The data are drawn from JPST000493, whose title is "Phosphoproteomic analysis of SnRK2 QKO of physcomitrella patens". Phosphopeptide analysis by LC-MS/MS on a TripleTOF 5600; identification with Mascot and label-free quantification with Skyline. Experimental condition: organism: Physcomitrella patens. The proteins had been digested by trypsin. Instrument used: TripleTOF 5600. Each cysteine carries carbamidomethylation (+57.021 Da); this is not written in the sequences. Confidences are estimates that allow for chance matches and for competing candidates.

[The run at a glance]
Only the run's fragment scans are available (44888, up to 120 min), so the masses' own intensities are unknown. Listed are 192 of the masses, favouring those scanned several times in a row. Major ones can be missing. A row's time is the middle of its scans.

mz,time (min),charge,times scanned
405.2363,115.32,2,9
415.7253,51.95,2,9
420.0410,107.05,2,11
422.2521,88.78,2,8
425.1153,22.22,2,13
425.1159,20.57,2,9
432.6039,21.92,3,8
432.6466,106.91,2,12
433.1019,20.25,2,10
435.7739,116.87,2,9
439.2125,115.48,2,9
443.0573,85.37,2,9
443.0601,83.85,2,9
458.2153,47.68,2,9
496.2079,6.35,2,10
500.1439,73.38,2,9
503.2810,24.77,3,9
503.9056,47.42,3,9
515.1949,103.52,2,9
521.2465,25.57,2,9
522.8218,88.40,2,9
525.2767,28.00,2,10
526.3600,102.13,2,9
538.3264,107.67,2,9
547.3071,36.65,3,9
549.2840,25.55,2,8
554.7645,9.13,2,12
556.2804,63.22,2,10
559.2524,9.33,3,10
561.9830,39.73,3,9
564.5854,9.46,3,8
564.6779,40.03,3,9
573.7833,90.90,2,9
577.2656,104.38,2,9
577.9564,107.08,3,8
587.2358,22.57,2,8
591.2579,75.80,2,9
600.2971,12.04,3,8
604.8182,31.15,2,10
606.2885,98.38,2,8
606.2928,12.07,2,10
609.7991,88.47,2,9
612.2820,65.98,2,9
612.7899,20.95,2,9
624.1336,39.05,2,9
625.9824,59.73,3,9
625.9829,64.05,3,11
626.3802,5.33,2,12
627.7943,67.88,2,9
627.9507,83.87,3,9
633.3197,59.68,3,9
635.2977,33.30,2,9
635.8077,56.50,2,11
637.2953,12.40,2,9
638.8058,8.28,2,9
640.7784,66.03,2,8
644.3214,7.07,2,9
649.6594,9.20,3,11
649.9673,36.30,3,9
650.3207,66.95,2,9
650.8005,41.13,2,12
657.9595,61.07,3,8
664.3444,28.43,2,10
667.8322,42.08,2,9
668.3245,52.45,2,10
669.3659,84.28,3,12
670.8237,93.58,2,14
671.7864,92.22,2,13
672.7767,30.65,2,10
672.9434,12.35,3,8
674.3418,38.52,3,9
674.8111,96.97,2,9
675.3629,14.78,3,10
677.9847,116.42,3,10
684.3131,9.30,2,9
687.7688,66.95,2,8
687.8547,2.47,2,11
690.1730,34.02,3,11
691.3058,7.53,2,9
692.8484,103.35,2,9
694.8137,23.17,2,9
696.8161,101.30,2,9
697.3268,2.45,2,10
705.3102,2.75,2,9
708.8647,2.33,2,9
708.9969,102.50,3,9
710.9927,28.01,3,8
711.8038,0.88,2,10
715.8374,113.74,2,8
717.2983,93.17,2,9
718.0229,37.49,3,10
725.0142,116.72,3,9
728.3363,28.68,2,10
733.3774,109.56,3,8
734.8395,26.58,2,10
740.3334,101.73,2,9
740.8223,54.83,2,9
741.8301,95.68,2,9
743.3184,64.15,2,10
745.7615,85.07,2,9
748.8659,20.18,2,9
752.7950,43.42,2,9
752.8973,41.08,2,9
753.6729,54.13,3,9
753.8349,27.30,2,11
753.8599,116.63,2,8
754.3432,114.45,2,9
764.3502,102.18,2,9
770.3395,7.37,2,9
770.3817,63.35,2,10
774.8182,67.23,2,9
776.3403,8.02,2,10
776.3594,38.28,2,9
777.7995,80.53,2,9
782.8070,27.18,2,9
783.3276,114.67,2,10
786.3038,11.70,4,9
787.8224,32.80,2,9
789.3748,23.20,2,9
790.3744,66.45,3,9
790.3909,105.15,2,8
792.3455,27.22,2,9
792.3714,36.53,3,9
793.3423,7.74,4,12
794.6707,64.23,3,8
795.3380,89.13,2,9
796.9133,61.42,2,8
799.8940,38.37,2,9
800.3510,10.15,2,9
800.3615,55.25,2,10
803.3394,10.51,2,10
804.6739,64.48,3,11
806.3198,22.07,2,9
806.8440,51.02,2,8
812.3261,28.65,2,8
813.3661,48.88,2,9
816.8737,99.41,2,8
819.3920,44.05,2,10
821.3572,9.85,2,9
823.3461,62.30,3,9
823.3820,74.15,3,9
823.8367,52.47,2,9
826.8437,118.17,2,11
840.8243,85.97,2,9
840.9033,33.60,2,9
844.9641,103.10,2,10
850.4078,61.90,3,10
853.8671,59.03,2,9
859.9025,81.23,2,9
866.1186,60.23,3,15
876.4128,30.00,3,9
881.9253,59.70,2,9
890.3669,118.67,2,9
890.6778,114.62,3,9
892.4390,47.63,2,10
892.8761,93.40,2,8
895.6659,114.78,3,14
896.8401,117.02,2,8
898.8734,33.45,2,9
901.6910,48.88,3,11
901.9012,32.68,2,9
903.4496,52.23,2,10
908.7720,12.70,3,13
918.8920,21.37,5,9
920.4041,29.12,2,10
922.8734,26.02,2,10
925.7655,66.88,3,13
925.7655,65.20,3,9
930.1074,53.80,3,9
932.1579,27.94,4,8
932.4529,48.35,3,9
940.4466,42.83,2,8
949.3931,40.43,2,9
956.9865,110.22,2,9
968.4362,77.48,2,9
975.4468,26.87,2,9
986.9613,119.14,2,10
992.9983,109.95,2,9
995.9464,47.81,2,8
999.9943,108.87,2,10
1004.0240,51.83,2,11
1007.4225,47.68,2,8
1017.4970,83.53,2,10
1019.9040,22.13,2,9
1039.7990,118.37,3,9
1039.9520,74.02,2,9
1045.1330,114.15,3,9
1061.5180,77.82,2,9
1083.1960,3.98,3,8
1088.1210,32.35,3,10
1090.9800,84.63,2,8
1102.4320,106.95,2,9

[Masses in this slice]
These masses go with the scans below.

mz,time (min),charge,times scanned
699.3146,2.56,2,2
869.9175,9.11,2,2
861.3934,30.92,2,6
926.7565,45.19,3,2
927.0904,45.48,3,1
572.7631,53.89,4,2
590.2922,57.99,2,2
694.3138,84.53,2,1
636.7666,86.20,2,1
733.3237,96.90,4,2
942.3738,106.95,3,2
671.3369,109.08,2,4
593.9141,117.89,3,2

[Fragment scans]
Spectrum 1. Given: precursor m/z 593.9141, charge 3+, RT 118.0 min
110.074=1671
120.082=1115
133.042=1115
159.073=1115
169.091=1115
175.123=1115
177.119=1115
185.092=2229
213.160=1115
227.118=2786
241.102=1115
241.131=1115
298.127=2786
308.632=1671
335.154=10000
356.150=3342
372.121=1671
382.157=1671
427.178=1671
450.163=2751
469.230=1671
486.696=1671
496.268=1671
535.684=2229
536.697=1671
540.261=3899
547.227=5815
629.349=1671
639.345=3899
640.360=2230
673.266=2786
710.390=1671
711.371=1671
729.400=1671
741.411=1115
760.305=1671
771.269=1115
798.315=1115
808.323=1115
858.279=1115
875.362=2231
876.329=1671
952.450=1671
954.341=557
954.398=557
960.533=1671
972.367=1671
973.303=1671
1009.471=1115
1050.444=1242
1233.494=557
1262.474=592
Peptide candidates:
1. APEELVAPDSGS[+79.9663]PDCR - confident, 98%
Ion assignments: 335.154 y2, 547.227 y4, 540.261 b5, 639.345 b6, 673.266 y6-H3PO4, 535.684 y9++, 308.632 y5-H3PO4++, 427.178 b4, 469.230 int. PEEL, 486.696 y9-H3PO4++, 760.305 y7-H3PO4, 972.367 y9-H3PO4, 973.303 y8, 133.042 immonium C(cam), 213.160 int. LV, 858.279 y7, 1009.471 b10, 1233.494 b12

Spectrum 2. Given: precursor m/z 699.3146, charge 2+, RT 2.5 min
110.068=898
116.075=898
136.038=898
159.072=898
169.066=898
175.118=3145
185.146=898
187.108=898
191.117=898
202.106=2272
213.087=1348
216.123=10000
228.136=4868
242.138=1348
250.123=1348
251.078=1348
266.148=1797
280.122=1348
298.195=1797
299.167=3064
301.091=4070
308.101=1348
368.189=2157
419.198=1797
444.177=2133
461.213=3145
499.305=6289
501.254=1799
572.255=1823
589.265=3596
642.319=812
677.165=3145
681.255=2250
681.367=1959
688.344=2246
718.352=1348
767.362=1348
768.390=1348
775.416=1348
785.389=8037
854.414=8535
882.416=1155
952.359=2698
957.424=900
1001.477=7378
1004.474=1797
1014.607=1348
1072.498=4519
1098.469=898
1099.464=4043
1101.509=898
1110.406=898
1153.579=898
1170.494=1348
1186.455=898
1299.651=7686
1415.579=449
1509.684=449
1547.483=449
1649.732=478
Peptide candidates:
1. AGVAFS[+79.9663]PVQNGDR - confident, 99%
Ion assignments: 854.414 y8-H3PO4, 785.389 y7, 1001.477 y9-H3PO4, 228.136 b3, 1072.498 y10-H3PO4, 1099.464 y9, 589.265 y5, 175.118 y1, 461.213 y4, 299.167 b4, 688.344 y6, 444.177 y4-NH3, 1170.494 y10

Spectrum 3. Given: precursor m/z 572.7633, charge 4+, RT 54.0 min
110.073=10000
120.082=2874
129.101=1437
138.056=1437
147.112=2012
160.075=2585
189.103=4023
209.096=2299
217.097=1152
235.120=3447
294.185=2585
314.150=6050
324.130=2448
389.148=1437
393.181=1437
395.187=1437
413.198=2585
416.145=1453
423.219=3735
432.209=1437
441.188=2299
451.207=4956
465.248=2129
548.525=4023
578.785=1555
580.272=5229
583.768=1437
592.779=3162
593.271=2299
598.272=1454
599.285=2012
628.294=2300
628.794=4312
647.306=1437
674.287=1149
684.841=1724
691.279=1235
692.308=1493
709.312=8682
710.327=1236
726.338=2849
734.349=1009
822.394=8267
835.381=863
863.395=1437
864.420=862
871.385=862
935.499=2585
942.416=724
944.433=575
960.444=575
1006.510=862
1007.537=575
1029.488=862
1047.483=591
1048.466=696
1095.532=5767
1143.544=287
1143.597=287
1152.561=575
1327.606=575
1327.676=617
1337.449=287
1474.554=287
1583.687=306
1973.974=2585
Peptide candidates:
1. S[+79.9663]FPHFQHPSHALLEDNGFK - confident, 99%
Ion assignments: 110.073 immonium H, 709.312 y6, 822.394 y7, 314.150 b3-H3PO4, 580.272 y5, 451.207 b4-H3PO4, 235.120 int. PH, 592.779 b10-H3PO4++, 120.082 immonium F, 726.338 b6-H3PO4, 294.185 y2, 413.198 int. HFQ, 935.499 y8, 1973.974 y17, 628.294 b11-H3PO4++, 465.248 y4, 147.112 y1, 684.841 b12-H3PO4++, 598.272 b5-H3PO4, 416.145 int. EDNG, 129.101 y1-H2O, 432.209 b7-H3PO4++, 647.306 int. PHFQH, 863.395 b7-H3PO4, 217.097 b2-H3PO4, 1006.510 y9, 1327.676 y12, 1047.483 b9-H3PO4, 960.444 b8-H3PO4, 1143.597 y10

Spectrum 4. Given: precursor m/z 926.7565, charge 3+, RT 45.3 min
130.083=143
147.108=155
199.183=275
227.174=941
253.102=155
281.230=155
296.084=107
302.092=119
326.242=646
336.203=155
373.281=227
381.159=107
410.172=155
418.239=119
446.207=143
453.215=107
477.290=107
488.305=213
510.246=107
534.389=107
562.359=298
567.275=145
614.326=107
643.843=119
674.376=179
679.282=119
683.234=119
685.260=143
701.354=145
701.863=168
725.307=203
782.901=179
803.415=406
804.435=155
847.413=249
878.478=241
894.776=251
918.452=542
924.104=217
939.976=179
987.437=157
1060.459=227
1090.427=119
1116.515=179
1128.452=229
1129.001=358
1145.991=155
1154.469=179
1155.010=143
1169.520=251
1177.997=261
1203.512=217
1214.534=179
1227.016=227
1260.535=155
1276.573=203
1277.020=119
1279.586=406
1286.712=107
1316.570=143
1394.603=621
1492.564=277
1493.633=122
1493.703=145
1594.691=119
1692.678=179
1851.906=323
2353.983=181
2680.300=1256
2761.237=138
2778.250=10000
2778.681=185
Peptide candidates:
1. LLVVHDGQSHTVDYES[+79.9663]DEGEDILK - confident, 99%
Ion assignments: 2778.250 precursor, 227.174 b2, 326.242 b3, 1394.603 y12-H3PO4, 918.452 y8, 803.415 y7, 1279.586 y11-H3PO4, 1492.564 y12, 199.183 a2, 847.413 b15++, 373.281 y3, 1227.016 y21++, 1203.512 b21++, 488.305 y4, 2353.983 y20, 674.376 y6, 782.901 b14++, 1116.515 y10-H3PO4, 1692.678 y14, 336.203 int. VVH, 1145.991 b20++, 701.354 b13++, 1316.570 b23++, 643.843 b12++, 1594.691 y14-H3PO4

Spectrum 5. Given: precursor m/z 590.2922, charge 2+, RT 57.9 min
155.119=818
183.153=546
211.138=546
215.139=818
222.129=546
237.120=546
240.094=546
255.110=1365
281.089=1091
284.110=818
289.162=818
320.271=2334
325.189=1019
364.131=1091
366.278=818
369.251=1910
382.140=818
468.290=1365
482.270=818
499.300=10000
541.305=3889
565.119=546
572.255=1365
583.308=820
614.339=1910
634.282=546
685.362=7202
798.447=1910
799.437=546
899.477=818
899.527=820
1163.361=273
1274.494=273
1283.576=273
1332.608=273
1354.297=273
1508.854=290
Peptide candidates:
1. S[+79.9663]LTLADPLNR - confident, 99%
Ion assignments: 499.300 y4, 685.362 y6, 541.305 precursor-H3PO4++, 798.447 y7, 281.089 b2, 364.131 b3-H2O, 325.189 int. PLN, 583.308 b6-H3PO4, 215.139 int. LT, 289.162 y2, 382.140 b3, 482.270 y4-NH3

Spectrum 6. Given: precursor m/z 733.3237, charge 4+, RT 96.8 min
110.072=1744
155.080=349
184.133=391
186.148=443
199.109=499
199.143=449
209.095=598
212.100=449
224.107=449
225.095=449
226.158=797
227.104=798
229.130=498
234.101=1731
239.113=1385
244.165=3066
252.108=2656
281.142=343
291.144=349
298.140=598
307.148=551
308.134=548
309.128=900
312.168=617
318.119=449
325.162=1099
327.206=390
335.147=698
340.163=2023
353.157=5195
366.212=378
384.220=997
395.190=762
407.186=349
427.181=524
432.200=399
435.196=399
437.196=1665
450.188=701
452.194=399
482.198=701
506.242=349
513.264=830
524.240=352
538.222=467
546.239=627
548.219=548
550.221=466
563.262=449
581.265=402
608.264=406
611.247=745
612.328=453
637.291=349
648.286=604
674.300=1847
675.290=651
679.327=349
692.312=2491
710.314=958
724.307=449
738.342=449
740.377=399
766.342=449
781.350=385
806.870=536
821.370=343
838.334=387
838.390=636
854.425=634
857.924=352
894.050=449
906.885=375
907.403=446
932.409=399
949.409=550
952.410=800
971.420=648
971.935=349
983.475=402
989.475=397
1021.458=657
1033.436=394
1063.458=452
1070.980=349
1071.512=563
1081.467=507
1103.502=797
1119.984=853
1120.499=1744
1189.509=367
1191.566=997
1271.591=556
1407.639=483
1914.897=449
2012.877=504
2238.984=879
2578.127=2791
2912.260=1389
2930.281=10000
Peptide candidates:
1. GGHTPGGQPEAEAEHSVAHENGAVEGT[+79.9663]PK - confident, 99%
Ion assignments: 2930.281 precursor, 353.157 b4, 244.165 y2, 2578.127 y25, 252.108 b3, 692.312 b8, 340.163 int. PGGQ, 674.300 b8-H2O, 110.072 immonium H, 234.101 b3-H2O, 239.113 int. HT, 325.162 a4, 384.220 y4-H3PO4, 1191.566 y12-H3PO4, 710.314 y6, 2238.984 y21, 1119.984 y21++, 513.264 y5-H3PO4, 952.410 y9, 227.104 int. PE, 395.190 b9++, 611.247 y5, 482.198 y4, 335.147 b4-H2O, 675.290 b8-NH3, 971.420 y18++, 854.425 y9-H3PO4, 546.239 b7-H2O, 298.140 int. PEA, 806.870 y15++, 427.181 int. PEAE, 1081.467 y10, 2012.877 y19, 199.109 int. TP, 612.328 y6-H3PO4, 1063.458 y10-H2O, 738.342 y14++, 1914.897 y19-H3PO4, 983.475 y10-H3PO4, 581.265 y16+++, 432.200 b5-H2O, 327.206 y3-H3PO4, 781.350 y7, 906.885 y17++, 1189.509 b13, 857.924 y17-H3PO4++, 155.080 int. PG, 1070.980 y21-H3PO4++, 821.370 b17++

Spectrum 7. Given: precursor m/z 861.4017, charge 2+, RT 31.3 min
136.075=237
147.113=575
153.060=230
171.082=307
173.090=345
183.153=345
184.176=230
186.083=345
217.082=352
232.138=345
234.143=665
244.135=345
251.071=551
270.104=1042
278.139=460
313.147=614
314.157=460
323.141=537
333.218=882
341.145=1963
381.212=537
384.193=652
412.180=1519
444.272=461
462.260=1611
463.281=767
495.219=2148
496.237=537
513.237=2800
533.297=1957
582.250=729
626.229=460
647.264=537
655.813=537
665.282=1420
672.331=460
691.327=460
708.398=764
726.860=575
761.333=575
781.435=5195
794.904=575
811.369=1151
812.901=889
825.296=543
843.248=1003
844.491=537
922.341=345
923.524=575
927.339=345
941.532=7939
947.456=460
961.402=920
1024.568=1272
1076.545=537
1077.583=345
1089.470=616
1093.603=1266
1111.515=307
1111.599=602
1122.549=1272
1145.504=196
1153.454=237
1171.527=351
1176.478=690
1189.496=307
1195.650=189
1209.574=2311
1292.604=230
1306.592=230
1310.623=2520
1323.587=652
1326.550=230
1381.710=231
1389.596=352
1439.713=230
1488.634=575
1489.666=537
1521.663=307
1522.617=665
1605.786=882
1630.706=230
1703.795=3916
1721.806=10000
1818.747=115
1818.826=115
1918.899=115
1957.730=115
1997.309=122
Peptide candidates:
1. [-17.0265]-QGTAATST[+79.9663]PPTIAEVSK - confident, 99%
Ion assignments: 1721.806 precursor, 941.532 y9, 513.237 b6, 1310.623 y12, 1209.574 y11, 495.219 b6-H2O, 341.145 b4, 533.297 y5, 462.260 y4, 412.180 b5, 1024.568 y10-H3PO4, 1122.549 y10, 270.104 b3, 333.218 y3, 582.250 b7-H2O, 234.143 y2, 1111.599 y11-H3PO4, 147.113 y1, 726.860 y14++, 923.524 y9-H2O, 1488.634 b15, 323.141 b4-H2O, 655.813 y12++, 844.491 y8, 691.327 y13++, 1389.596 b14, 173.090 int. TA, 1189.496 b12, 1292.604 y12-H2O

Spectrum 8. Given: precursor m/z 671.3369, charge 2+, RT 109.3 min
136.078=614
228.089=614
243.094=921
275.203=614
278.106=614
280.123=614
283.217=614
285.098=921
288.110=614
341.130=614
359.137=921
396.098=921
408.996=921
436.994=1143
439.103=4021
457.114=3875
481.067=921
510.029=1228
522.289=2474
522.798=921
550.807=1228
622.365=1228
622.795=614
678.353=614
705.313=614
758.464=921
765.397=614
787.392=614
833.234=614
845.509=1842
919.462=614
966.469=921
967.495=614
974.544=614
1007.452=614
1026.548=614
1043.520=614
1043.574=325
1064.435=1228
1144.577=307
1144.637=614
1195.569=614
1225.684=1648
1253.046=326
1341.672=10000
Peptide candidates:
1. VTS[+79.9663]ESGLEALKK - probable, 85%
2. VT[+79.9663]SESGLEALKK - unlikely, 15%
Ion assignments under the best match: 522.289 y10-H3PO4++, 845.509 y8, 758.464 y7, 275.203 y2, 974.544 y9, 1144.637 y11-H3PO4, 1195.569 b11, 1043.574 y10-H3PO4

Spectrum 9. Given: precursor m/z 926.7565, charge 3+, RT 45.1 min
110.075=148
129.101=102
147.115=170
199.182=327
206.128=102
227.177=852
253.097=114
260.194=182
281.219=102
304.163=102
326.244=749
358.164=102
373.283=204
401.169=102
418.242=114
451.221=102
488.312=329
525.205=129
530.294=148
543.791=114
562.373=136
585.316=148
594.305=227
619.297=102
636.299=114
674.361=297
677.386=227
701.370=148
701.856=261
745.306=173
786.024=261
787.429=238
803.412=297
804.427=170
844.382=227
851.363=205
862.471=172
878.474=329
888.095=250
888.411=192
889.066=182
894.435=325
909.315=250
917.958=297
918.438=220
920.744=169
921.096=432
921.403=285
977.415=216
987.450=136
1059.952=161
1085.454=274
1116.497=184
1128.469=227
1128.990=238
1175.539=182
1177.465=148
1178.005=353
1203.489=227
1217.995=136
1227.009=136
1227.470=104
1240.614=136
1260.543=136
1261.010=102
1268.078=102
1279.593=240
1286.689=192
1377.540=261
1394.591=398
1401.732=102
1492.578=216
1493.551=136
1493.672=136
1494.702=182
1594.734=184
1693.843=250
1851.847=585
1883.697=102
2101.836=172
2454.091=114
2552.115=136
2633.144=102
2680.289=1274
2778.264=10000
Same precursor as scan 4 and at about the same time. The peaks in common include scan 4's b21++, y3, y4, y6, y7, y8, y12 and y21++.
Peptide candidates:
1. LLVVHDGQSHTVDYES[+79.9663]DEGEDILK - confident, 99%
Ion assignments: 2778.264 precursor, 227.177 b2, 326.244 b3, 921.096 precursor-NH3+++, 1394.591 y12-H3PO4, 1178.005 y21-H3PO4++, 488.312 y4, 199.182 a2, 803.412 y7, 674.361 y6, 1085.454 y9, 1377.540 y11, 1693.843 b15, 1279.593 y11-H3PO4, 677.386 b6, 1128.469 y20-H3PO4++, 594.305 b11++, 1203.489 b21++, 918.438 y8, 1492.578 y12, 851.363 y22+++, 373.283 y3, 1286.689 b12, 1116.497 y10-H3PO4, 1594.734 y14-H3PO4, 260.194 y2, 889.066 y23+++, 862.471 b8, 2101.836 y18, 147.115 y1, 920.744 precursor-H2O+++, 1059.952 y19-H3PO4++, 701.370 b13++, 585.316 b11-H2O++, 1177.465 y20++, 562.373 b5, 987.450 y9-H3PO4, 1217.995 y21-H2O++, 1227.009 y21++, 1493.672 y13-H3PO4, 2552.115 y22, 543.791 b10++, 2454.091 y22-H3PO4, 129.101 y1-H2O, 358.164 int. EDI, 1401.732 b13

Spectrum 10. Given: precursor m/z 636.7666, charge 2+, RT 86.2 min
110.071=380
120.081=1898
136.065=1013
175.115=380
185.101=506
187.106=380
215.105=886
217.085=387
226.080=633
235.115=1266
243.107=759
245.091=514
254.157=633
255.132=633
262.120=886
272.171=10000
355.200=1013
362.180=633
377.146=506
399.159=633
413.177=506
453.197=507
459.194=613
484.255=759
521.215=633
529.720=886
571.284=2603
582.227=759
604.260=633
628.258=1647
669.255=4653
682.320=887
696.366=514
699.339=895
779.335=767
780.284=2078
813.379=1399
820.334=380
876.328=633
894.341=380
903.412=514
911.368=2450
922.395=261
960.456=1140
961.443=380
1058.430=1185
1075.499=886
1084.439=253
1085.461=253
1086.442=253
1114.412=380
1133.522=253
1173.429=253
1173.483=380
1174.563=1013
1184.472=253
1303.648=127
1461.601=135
Peptide candidates:
1. VDFNQSET[+79.9663]PR - confident, 99%
Ion assignments: 272.171 y2, 669.255 y5, 571.284 y5-H3PO4, 911.368 y7, 780.284 y6-NH3, 120.081 immonium F, 628.258 precursor-NH3++, 813.379 y7-H3PO4, 1058.430 y8, 960.456 y8-H3PO4, 699.339 y6-H3PO4, 215.105 b2, 262.120 int. FN, 529.720 y8++, 1075.499 y9-H3PO4, 243.107 int. NQ, 484.255 y4-H3PO4, 582.227 y4, 399.159 y6++, 521.215 y8-NH3++, 459.194 b4-NH3, 377.146 int. DFN, 187.106 a2, 820.334 b7, 894.341 y7-NH3

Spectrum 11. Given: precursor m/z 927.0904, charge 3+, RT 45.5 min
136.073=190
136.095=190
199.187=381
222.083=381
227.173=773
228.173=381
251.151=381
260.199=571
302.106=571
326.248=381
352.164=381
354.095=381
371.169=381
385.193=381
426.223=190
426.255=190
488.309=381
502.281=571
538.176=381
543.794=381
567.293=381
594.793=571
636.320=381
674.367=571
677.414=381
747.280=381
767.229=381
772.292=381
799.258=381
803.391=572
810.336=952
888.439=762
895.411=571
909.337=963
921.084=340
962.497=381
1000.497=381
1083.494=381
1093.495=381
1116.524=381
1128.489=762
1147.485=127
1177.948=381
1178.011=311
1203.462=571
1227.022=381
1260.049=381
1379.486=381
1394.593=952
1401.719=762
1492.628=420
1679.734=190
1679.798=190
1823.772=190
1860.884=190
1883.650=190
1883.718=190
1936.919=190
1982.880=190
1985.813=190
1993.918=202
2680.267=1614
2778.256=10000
Peptide candidates:
1. LLVVHDGQSHTVDYES[+79.9663]DEGEDILK with an M+1 precursor - probable, 85%
Ion assignments: 1394.593 y12-H3PO4, 227.173 b2, 1128.489 y20-H3PO4++, 1401.719 b13, 260.199 y2, 674.367 y6, 326.248 b3, 352.164 int. VHD, 488.309 y4, 543.794 b10++, 677.414 b6, 1116.524 y10-H3PO4, 1227.022 y21++, 1260.049 b22++, 921.084 precursor-NH3+++, 1178.011 y21-H3PO4++, 136.073 immonium Y

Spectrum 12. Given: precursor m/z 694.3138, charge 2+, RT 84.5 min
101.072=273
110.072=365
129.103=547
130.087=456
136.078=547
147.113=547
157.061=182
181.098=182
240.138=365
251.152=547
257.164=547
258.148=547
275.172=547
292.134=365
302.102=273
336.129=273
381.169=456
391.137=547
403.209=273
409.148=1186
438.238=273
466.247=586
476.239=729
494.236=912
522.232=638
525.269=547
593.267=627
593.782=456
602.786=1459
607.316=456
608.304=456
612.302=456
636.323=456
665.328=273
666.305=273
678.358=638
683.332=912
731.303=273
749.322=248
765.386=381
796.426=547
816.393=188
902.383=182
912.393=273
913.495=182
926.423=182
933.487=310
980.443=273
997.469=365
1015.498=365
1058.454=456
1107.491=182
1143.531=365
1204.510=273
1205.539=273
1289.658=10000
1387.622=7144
Peptide candidates:
1. LS[+79.9663]SSHLASSYQK - possible, 40%
2. LSSS[+79.9663]HLASSYQK - unlikely, 35%
3. LSS[+79.9663]SHLASSYQK - unlikely, 20%
Ion assignments under the best match: 494.236 b5-H3PO4, 683.332 y6, 678.358 b7-H3PO4, 129.103 y1-H2O, 136.078 immonium Y, 147.113 y1, 257.164 y2-H2O, 258.148 y2-NH3, 275.172 y2, 525.269 y4, 796.426 y7, 130.087 y1-NH3, 607.316 b6-H3PO4, 612.302 y5, 765.386 b8-H3PO4, 110.072 immonium H, 1015.498 b10-H3PO4, 1143.531 b11-H3PO4, 933.487 y8, 101.072 immonium Q, 438.238 y3, 665.328 y6-H2O, 666.305 y6-NH3

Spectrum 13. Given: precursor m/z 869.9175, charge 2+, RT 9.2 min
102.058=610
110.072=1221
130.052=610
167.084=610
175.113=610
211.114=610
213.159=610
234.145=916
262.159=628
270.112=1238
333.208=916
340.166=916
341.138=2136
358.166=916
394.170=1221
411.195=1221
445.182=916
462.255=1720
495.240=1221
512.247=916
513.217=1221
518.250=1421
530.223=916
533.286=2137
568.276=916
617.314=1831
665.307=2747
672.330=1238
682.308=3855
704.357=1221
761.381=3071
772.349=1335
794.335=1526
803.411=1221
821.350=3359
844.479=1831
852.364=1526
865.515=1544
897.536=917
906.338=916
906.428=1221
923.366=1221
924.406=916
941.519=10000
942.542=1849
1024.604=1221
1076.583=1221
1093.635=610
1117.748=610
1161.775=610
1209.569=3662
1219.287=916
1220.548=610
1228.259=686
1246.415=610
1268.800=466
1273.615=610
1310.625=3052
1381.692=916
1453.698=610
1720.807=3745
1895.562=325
Compared with scan 7, this peptide measures about 17.03 Da heavier. Recurring here: scan 7's y2, y3, y4, y5, y8, y9, y11 and y12. Moved by the same mass: scan 7's b4 to 358.166.
Peptide candidates:
1. QGTAATST[+79.9663]PPTIAEVSK - likely, 80%
2. QGTAATS[+79.9663]TPPTIAEVSK - unlikely, 20%
Ion assignments under the best match: 941.519 y9, 1209.569 y11, 1310.625 y12, 533.286 y5, 341.138 b4-NH3, 844.479 y8, 462.255 y4, 270.112 b3-NH3, 411.195 b5-H2O, 234.145 y2, 333.208 y3, 340.166 b4-H2O, 358.166 b4, 512.247 b6-H2O

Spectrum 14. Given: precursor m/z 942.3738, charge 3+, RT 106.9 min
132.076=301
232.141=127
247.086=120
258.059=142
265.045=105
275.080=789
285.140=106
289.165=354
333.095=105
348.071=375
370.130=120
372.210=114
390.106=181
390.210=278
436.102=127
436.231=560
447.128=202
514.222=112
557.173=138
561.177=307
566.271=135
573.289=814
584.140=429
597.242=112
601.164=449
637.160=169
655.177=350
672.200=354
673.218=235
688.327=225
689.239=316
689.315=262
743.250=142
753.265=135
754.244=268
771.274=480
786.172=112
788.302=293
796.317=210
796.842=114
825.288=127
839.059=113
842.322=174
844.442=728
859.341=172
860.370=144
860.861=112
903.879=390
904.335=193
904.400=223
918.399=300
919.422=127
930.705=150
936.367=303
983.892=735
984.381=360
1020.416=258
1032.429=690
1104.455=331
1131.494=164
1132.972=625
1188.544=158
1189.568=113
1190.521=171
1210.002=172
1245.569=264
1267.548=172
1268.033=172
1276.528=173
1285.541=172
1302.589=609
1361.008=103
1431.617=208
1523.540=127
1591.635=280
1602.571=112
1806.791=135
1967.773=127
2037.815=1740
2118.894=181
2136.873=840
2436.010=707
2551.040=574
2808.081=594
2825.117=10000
Peptide candidates:
1. NCDGNGAVACSQCEGGGVNTEDHFGGR - confident, 99%
Ion assignments: 2825.117 precursor, 2037.815 y19, 2136.873 y20, 573.289 y5, 275.080 b2, 983.892 y18++, 2436.010 y24, 1032.429 y9, 1132.972 y22++, 1302.589 y13, 2551.040 y25, 436.231 y4, 771.274 b8-NH3, 601.164 b6-NH3, 903.879 y17++, 289.165 y3, 672.200 b7-NH3, 1104.455 y21++, 689.239 b7, 561.177 b5, 936.367 precursor-H2O+++, 918.399 y8, 788.302 b8, 1591.635 y15, 1245.569 y12, 688.327 y6, 796.317 y15++, 1431.617 y14, 447.128 b4, 390.106 b3, 2118.894 y20-H2O, 842.322 b9-NH3, 859.341 b9, 1210.002 y24-NH3++, 1285.541 y13-NH3, 1188.544 y11, 860.370 y16++, 258.059 b2-NH3, 566.271 y10++, 232.141 y2, 1523.540 b14, 247.086 a2

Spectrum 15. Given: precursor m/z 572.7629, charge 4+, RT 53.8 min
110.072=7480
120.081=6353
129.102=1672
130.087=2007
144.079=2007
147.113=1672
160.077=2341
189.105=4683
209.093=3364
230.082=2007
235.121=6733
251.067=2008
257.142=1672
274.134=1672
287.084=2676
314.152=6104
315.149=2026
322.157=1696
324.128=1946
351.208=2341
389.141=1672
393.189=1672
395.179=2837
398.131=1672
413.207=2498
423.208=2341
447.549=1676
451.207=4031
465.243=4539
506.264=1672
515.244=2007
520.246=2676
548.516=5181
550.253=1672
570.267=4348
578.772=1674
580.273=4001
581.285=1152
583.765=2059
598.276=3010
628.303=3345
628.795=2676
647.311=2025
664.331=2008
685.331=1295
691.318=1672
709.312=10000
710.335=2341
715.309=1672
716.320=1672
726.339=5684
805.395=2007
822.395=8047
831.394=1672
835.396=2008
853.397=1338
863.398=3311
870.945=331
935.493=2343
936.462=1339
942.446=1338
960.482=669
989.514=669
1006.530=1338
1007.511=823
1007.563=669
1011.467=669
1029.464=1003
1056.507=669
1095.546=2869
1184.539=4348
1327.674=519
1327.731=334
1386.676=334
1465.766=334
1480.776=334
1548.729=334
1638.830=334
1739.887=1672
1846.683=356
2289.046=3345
Same precursor as scan 3 and at about the same time. Shared peaks include that scan's y1, y4, y5, y6, y7, y8, y9 and y12.
Peptide candidates:
1. S[+79.9663]FPHFQHPSHALLEDNGFK - confident, 99%
Ion assignments: 709.312 y6, 822.395 y7, 110.072 immonium H, 235.121 int. PH, 120.081 immonium F, 314.152 b3-H3PO4, 726.339 b6-H3PO4, 465.243 y4, 570.267 b14+++, 1184.539 b10-H3PO4, 451.207 b4-H3PO4, 580.273 y5, 628.303 b11-H3PO4++, 863.398 b7-H3PO4, 598.276 b5-H3PO4, 287.084 a2, 935.493 y8, 351.208 y3, 664.331 y12++, 130.087 y1-NH3, 129.102 y1-H2O, 147.113 y1, 393.189 int. PSHA, 550.253 int. HFQH, 691.318 y6-H2O, 1006.530 y9, 1327.674 y12

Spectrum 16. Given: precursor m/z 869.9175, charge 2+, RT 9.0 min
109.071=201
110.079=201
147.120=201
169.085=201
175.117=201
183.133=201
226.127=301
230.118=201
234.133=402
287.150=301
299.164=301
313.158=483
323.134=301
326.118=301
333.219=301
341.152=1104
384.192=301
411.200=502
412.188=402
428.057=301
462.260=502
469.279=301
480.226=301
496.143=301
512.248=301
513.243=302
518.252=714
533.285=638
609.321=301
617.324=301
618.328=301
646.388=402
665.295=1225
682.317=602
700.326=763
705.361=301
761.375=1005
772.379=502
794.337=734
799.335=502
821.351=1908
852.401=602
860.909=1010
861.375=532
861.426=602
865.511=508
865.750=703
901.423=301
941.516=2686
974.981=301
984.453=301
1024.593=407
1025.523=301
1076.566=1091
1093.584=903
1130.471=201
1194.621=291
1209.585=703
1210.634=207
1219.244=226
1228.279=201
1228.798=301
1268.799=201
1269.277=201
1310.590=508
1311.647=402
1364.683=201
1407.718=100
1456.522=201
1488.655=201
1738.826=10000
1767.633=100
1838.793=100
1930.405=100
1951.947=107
Relative to scan 7, this peptide measures about 17.03 Da heavier. Recurring here: scan 7's y3, y4, y5, y9 and y11.
Peptide candidates:
1. QGTAATST[+79.9663]PPTIAEVSK - likely, 80%
Ion assignments: 941.516 y9, 341.152 b4-NH3, 860.909 precursor-H2O++, 700.326 b8-H3PO4, 1209.585 y11, 533.285 y5, 682.317 y13-H2O++, 861.426 precursor-NH3++, 411.200 b5-H2O, 462.260 y4, 1024.593 y10-H3PO4, 412.188 b5-NH3, 646.388 y6, 513.243 b6-NH3, 333.219 y3, 512.248 b6-H2O, 1488.655 b15-NH3, 1407.718 b15-H3PO4

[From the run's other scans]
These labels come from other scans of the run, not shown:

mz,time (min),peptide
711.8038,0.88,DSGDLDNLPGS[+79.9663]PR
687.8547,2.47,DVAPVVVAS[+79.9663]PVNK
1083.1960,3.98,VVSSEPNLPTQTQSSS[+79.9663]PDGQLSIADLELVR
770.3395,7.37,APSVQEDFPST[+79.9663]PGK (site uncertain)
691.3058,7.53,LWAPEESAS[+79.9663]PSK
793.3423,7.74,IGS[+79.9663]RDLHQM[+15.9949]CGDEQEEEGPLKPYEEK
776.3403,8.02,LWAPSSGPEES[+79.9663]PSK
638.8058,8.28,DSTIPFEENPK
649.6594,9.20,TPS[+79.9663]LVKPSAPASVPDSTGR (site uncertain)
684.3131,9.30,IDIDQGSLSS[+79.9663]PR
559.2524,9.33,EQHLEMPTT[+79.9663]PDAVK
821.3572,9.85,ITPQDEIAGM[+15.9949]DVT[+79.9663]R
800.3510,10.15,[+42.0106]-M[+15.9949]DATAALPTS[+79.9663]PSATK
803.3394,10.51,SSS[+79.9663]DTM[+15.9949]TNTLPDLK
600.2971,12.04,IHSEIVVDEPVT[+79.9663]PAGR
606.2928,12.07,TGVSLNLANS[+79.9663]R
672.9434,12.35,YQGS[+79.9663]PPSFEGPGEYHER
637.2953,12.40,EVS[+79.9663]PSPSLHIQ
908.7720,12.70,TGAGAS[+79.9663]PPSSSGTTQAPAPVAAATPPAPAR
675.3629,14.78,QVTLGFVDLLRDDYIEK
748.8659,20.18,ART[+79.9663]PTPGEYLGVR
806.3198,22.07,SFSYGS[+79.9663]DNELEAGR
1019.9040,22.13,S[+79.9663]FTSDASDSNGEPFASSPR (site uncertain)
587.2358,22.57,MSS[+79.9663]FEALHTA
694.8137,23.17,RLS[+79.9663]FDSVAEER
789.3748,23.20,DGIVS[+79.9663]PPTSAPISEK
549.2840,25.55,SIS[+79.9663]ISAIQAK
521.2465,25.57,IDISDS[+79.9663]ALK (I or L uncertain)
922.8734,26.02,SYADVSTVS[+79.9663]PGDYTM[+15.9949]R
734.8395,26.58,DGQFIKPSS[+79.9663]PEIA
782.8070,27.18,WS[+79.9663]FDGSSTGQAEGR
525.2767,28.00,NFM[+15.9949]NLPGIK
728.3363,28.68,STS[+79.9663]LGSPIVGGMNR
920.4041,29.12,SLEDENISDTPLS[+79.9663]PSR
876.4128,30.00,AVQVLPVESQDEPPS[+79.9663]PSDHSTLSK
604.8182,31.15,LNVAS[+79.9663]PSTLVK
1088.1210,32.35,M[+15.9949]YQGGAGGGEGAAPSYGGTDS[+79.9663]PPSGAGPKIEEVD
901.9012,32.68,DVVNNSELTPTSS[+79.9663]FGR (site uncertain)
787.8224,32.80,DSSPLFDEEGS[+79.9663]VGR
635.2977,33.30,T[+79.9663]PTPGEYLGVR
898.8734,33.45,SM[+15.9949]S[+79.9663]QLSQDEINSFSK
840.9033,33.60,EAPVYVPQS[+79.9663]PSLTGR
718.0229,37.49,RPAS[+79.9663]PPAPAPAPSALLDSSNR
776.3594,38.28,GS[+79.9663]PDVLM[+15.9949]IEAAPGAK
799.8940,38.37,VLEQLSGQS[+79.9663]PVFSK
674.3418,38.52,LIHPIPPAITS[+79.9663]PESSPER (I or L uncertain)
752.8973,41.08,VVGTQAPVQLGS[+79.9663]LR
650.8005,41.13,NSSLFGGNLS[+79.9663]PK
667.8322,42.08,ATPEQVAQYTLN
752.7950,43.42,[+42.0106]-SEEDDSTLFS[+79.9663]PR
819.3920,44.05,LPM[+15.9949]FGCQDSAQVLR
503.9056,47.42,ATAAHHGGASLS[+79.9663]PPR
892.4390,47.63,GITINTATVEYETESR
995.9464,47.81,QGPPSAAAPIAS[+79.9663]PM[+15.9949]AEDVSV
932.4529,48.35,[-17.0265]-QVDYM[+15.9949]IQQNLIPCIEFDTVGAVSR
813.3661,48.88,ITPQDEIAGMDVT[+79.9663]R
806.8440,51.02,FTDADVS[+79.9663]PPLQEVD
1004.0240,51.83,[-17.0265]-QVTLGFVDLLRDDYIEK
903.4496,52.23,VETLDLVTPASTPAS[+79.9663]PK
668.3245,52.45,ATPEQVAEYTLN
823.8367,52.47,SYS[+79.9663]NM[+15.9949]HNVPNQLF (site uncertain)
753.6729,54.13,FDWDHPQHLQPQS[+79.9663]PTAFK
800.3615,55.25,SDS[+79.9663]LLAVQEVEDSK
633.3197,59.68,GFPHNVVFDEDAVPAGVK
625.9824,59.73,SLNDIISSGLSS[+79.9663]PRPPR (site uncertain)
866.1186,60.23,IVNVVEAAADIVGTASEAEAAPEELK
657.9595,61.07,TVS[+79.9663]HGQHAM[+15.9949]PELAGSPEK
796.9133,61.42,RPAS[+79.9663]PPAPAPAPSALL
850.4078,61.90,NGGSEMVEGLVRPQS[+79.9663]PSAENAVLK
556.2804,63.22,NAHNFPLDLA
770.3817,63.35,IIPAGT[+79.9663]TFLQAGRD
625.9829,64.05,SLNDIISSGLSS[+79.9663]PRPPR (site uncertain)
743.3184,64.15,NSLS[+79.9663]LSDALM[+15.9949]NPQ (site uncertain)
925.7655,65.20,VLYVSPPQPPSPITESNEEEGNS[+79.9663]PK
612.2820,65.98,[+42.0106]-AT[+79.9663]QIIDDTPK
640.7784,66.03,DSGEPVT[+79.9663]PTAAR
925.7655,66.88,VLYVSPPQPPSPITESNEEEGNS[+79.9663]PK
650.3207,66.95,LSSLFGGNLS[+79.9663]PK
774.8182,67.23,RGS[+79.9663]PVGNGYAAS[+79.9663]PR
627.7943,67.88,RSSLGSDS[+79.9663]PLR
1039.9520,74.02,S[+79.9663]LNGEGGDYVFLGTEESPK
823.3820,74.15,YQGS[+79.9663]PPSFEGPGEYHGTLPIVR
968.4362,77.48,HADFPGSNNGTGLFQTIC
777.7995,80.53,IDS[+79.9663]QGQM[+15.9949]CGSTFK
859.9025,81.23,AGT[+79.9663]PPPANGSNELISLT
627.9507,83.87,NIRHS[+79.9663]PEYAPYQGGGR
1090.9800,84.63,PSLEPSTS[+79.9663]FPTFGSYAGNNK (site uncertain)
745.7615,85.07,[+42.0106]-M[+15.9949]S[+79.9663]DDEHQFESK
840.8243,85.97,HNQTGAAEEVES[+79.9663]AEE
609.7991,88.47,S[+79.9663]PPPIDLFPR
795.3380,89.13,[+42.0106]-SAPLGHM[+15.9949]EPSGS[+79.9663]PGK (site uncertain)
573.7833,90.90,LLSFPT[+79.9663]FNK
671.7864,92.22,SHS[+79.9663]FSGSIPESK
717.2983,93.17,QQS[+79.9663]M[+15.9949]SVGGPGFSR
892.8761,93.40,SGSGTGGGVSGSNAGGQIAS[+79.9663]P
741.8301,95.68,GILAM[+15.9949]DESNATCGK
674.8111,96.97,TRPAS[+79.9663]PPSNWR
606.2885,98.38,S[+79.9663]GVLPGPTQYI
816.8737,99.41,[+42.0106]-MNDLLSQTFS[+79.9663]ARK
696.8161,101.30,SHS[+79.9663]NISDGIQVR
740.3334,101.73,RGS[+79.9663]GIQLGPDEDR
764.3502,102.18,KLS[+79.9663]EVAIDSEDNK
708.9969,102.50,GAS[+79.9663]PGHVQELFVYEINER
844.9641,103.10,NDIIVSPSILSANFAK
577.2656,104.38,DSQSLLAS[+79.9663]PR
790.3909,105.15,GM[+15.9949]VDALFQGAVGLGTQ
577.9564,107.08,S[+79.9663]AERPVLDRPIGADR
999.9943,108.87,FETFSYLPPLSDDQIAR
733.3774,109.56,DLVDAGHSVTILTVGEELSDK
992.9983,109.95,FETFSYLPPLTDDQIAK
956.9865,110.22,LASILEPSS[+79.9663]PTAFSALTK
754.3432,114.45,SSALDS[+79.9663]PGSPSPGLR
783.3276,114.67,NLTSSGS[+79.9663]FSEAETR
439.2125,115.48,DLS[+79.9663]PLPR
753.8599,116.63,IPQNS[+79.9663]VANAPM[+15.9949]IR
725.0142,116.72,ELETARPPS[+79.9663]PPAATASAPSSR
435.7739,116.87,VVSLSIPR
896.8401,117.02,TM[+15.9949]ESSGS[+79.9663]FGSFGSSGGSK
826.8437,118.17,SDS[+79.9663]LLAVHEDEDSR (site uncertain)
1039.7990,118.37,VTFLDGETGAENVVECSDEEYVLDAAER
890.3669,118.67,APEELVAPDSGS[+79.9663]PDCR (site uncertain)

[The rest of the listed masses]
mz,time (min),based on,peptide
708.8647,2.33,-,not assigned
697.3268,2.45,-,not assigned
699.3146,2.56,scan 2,AGVAFS[+79.9663]PVQNGDR
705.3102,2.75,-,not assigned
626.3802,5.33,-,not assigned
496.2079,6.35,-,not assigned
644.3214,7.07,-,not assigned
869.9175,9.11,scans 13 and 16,QGTAATST[+79.9663]PPTIAEVSK (uncertain)
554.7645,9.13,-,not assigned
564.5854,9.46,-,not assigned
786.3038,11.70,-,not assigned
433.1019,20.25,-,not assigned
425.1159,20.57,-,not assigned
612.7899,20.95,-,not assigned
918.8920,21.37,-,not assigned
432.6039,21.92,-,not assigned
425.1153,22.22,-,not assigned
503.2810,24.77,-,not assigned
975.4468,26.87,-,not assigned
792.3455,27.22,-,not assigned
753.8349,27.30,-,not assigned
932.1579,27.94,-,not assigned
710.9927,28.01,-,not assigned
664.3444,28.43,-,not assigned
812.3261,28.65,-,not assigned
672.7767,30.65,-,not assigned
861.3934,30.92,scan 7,[-17.0265]-QGTAATST[+79.9663]PPTIAEVSK
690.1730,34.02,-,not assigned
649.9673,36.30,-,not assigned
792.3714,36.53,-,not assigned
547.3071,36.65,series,"likely a PEG-type polymer or detergent, one of a series with steps of C2H4O"
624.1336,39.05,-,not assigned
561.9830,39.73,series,"likely a PEG-type polymer or detergent, one of a series with steps of C2H4O"
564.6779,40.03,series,"likely a PEG-type polymer or detergent, one of a series with steps of C2H4O"
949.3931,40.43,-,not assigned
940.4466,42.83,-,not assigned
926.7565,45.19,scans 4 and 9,LLVVHDGQSHTVDYES[+79.9663]DEGEDILK
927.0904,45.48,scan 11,LLVVHDGQSHTVDYES[+79.9663]DEGEDILK with an M+1 precursor
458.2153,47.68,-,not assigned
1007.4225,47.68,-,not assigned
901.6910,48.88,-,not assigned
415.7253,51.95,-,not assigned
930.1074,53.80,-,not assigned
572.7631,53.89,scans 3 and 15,S[+79.9663]FPHFQHPSHALLEDNGFK
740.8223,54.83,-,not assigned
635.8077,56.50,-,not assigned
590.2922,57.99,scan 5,S[+79.9663]LTLADPLNR
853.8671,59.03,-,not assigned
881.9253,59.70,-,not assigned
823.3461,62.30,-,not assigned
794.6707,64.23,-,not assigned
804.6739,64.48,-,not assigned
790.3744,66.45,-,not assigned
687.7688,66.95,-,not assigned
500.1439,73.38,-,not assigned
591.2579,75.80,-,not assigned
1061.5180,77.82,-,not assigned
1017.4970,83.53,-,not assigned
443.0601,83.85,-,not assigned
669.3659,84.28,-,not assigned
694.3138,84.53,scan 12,LS[+79.9663]SSHLASSYQK (site uncertain)
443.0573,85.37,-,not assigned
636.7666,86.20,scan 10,VDFNQSET[+79.9663]PR
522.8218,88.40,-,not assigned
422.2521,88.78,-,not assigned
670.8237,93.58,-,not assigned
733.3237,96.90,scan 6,GGHTPGGQPEAEAEHSVAHENGAVEGT[+79.9663]PK
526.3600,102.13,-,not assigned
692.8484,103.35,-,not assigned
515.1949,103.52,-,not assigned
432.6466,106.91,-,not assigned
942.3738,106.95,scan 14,NCDGNGAVACSQCEGGGVNTEDHFGGR
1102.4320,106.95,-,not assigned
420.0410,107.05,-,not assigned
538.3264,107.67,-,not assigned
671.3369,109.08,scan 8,VTS[+79.9663]ESGLEALKK (site uncertain)
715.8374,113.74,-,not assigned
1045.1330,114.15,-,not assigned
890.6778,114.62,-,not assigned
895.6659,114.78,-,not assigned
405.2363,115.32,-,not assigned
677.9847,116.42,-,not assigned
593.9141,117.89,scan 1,APEELVAPDSGS[+79.9663]PDCR
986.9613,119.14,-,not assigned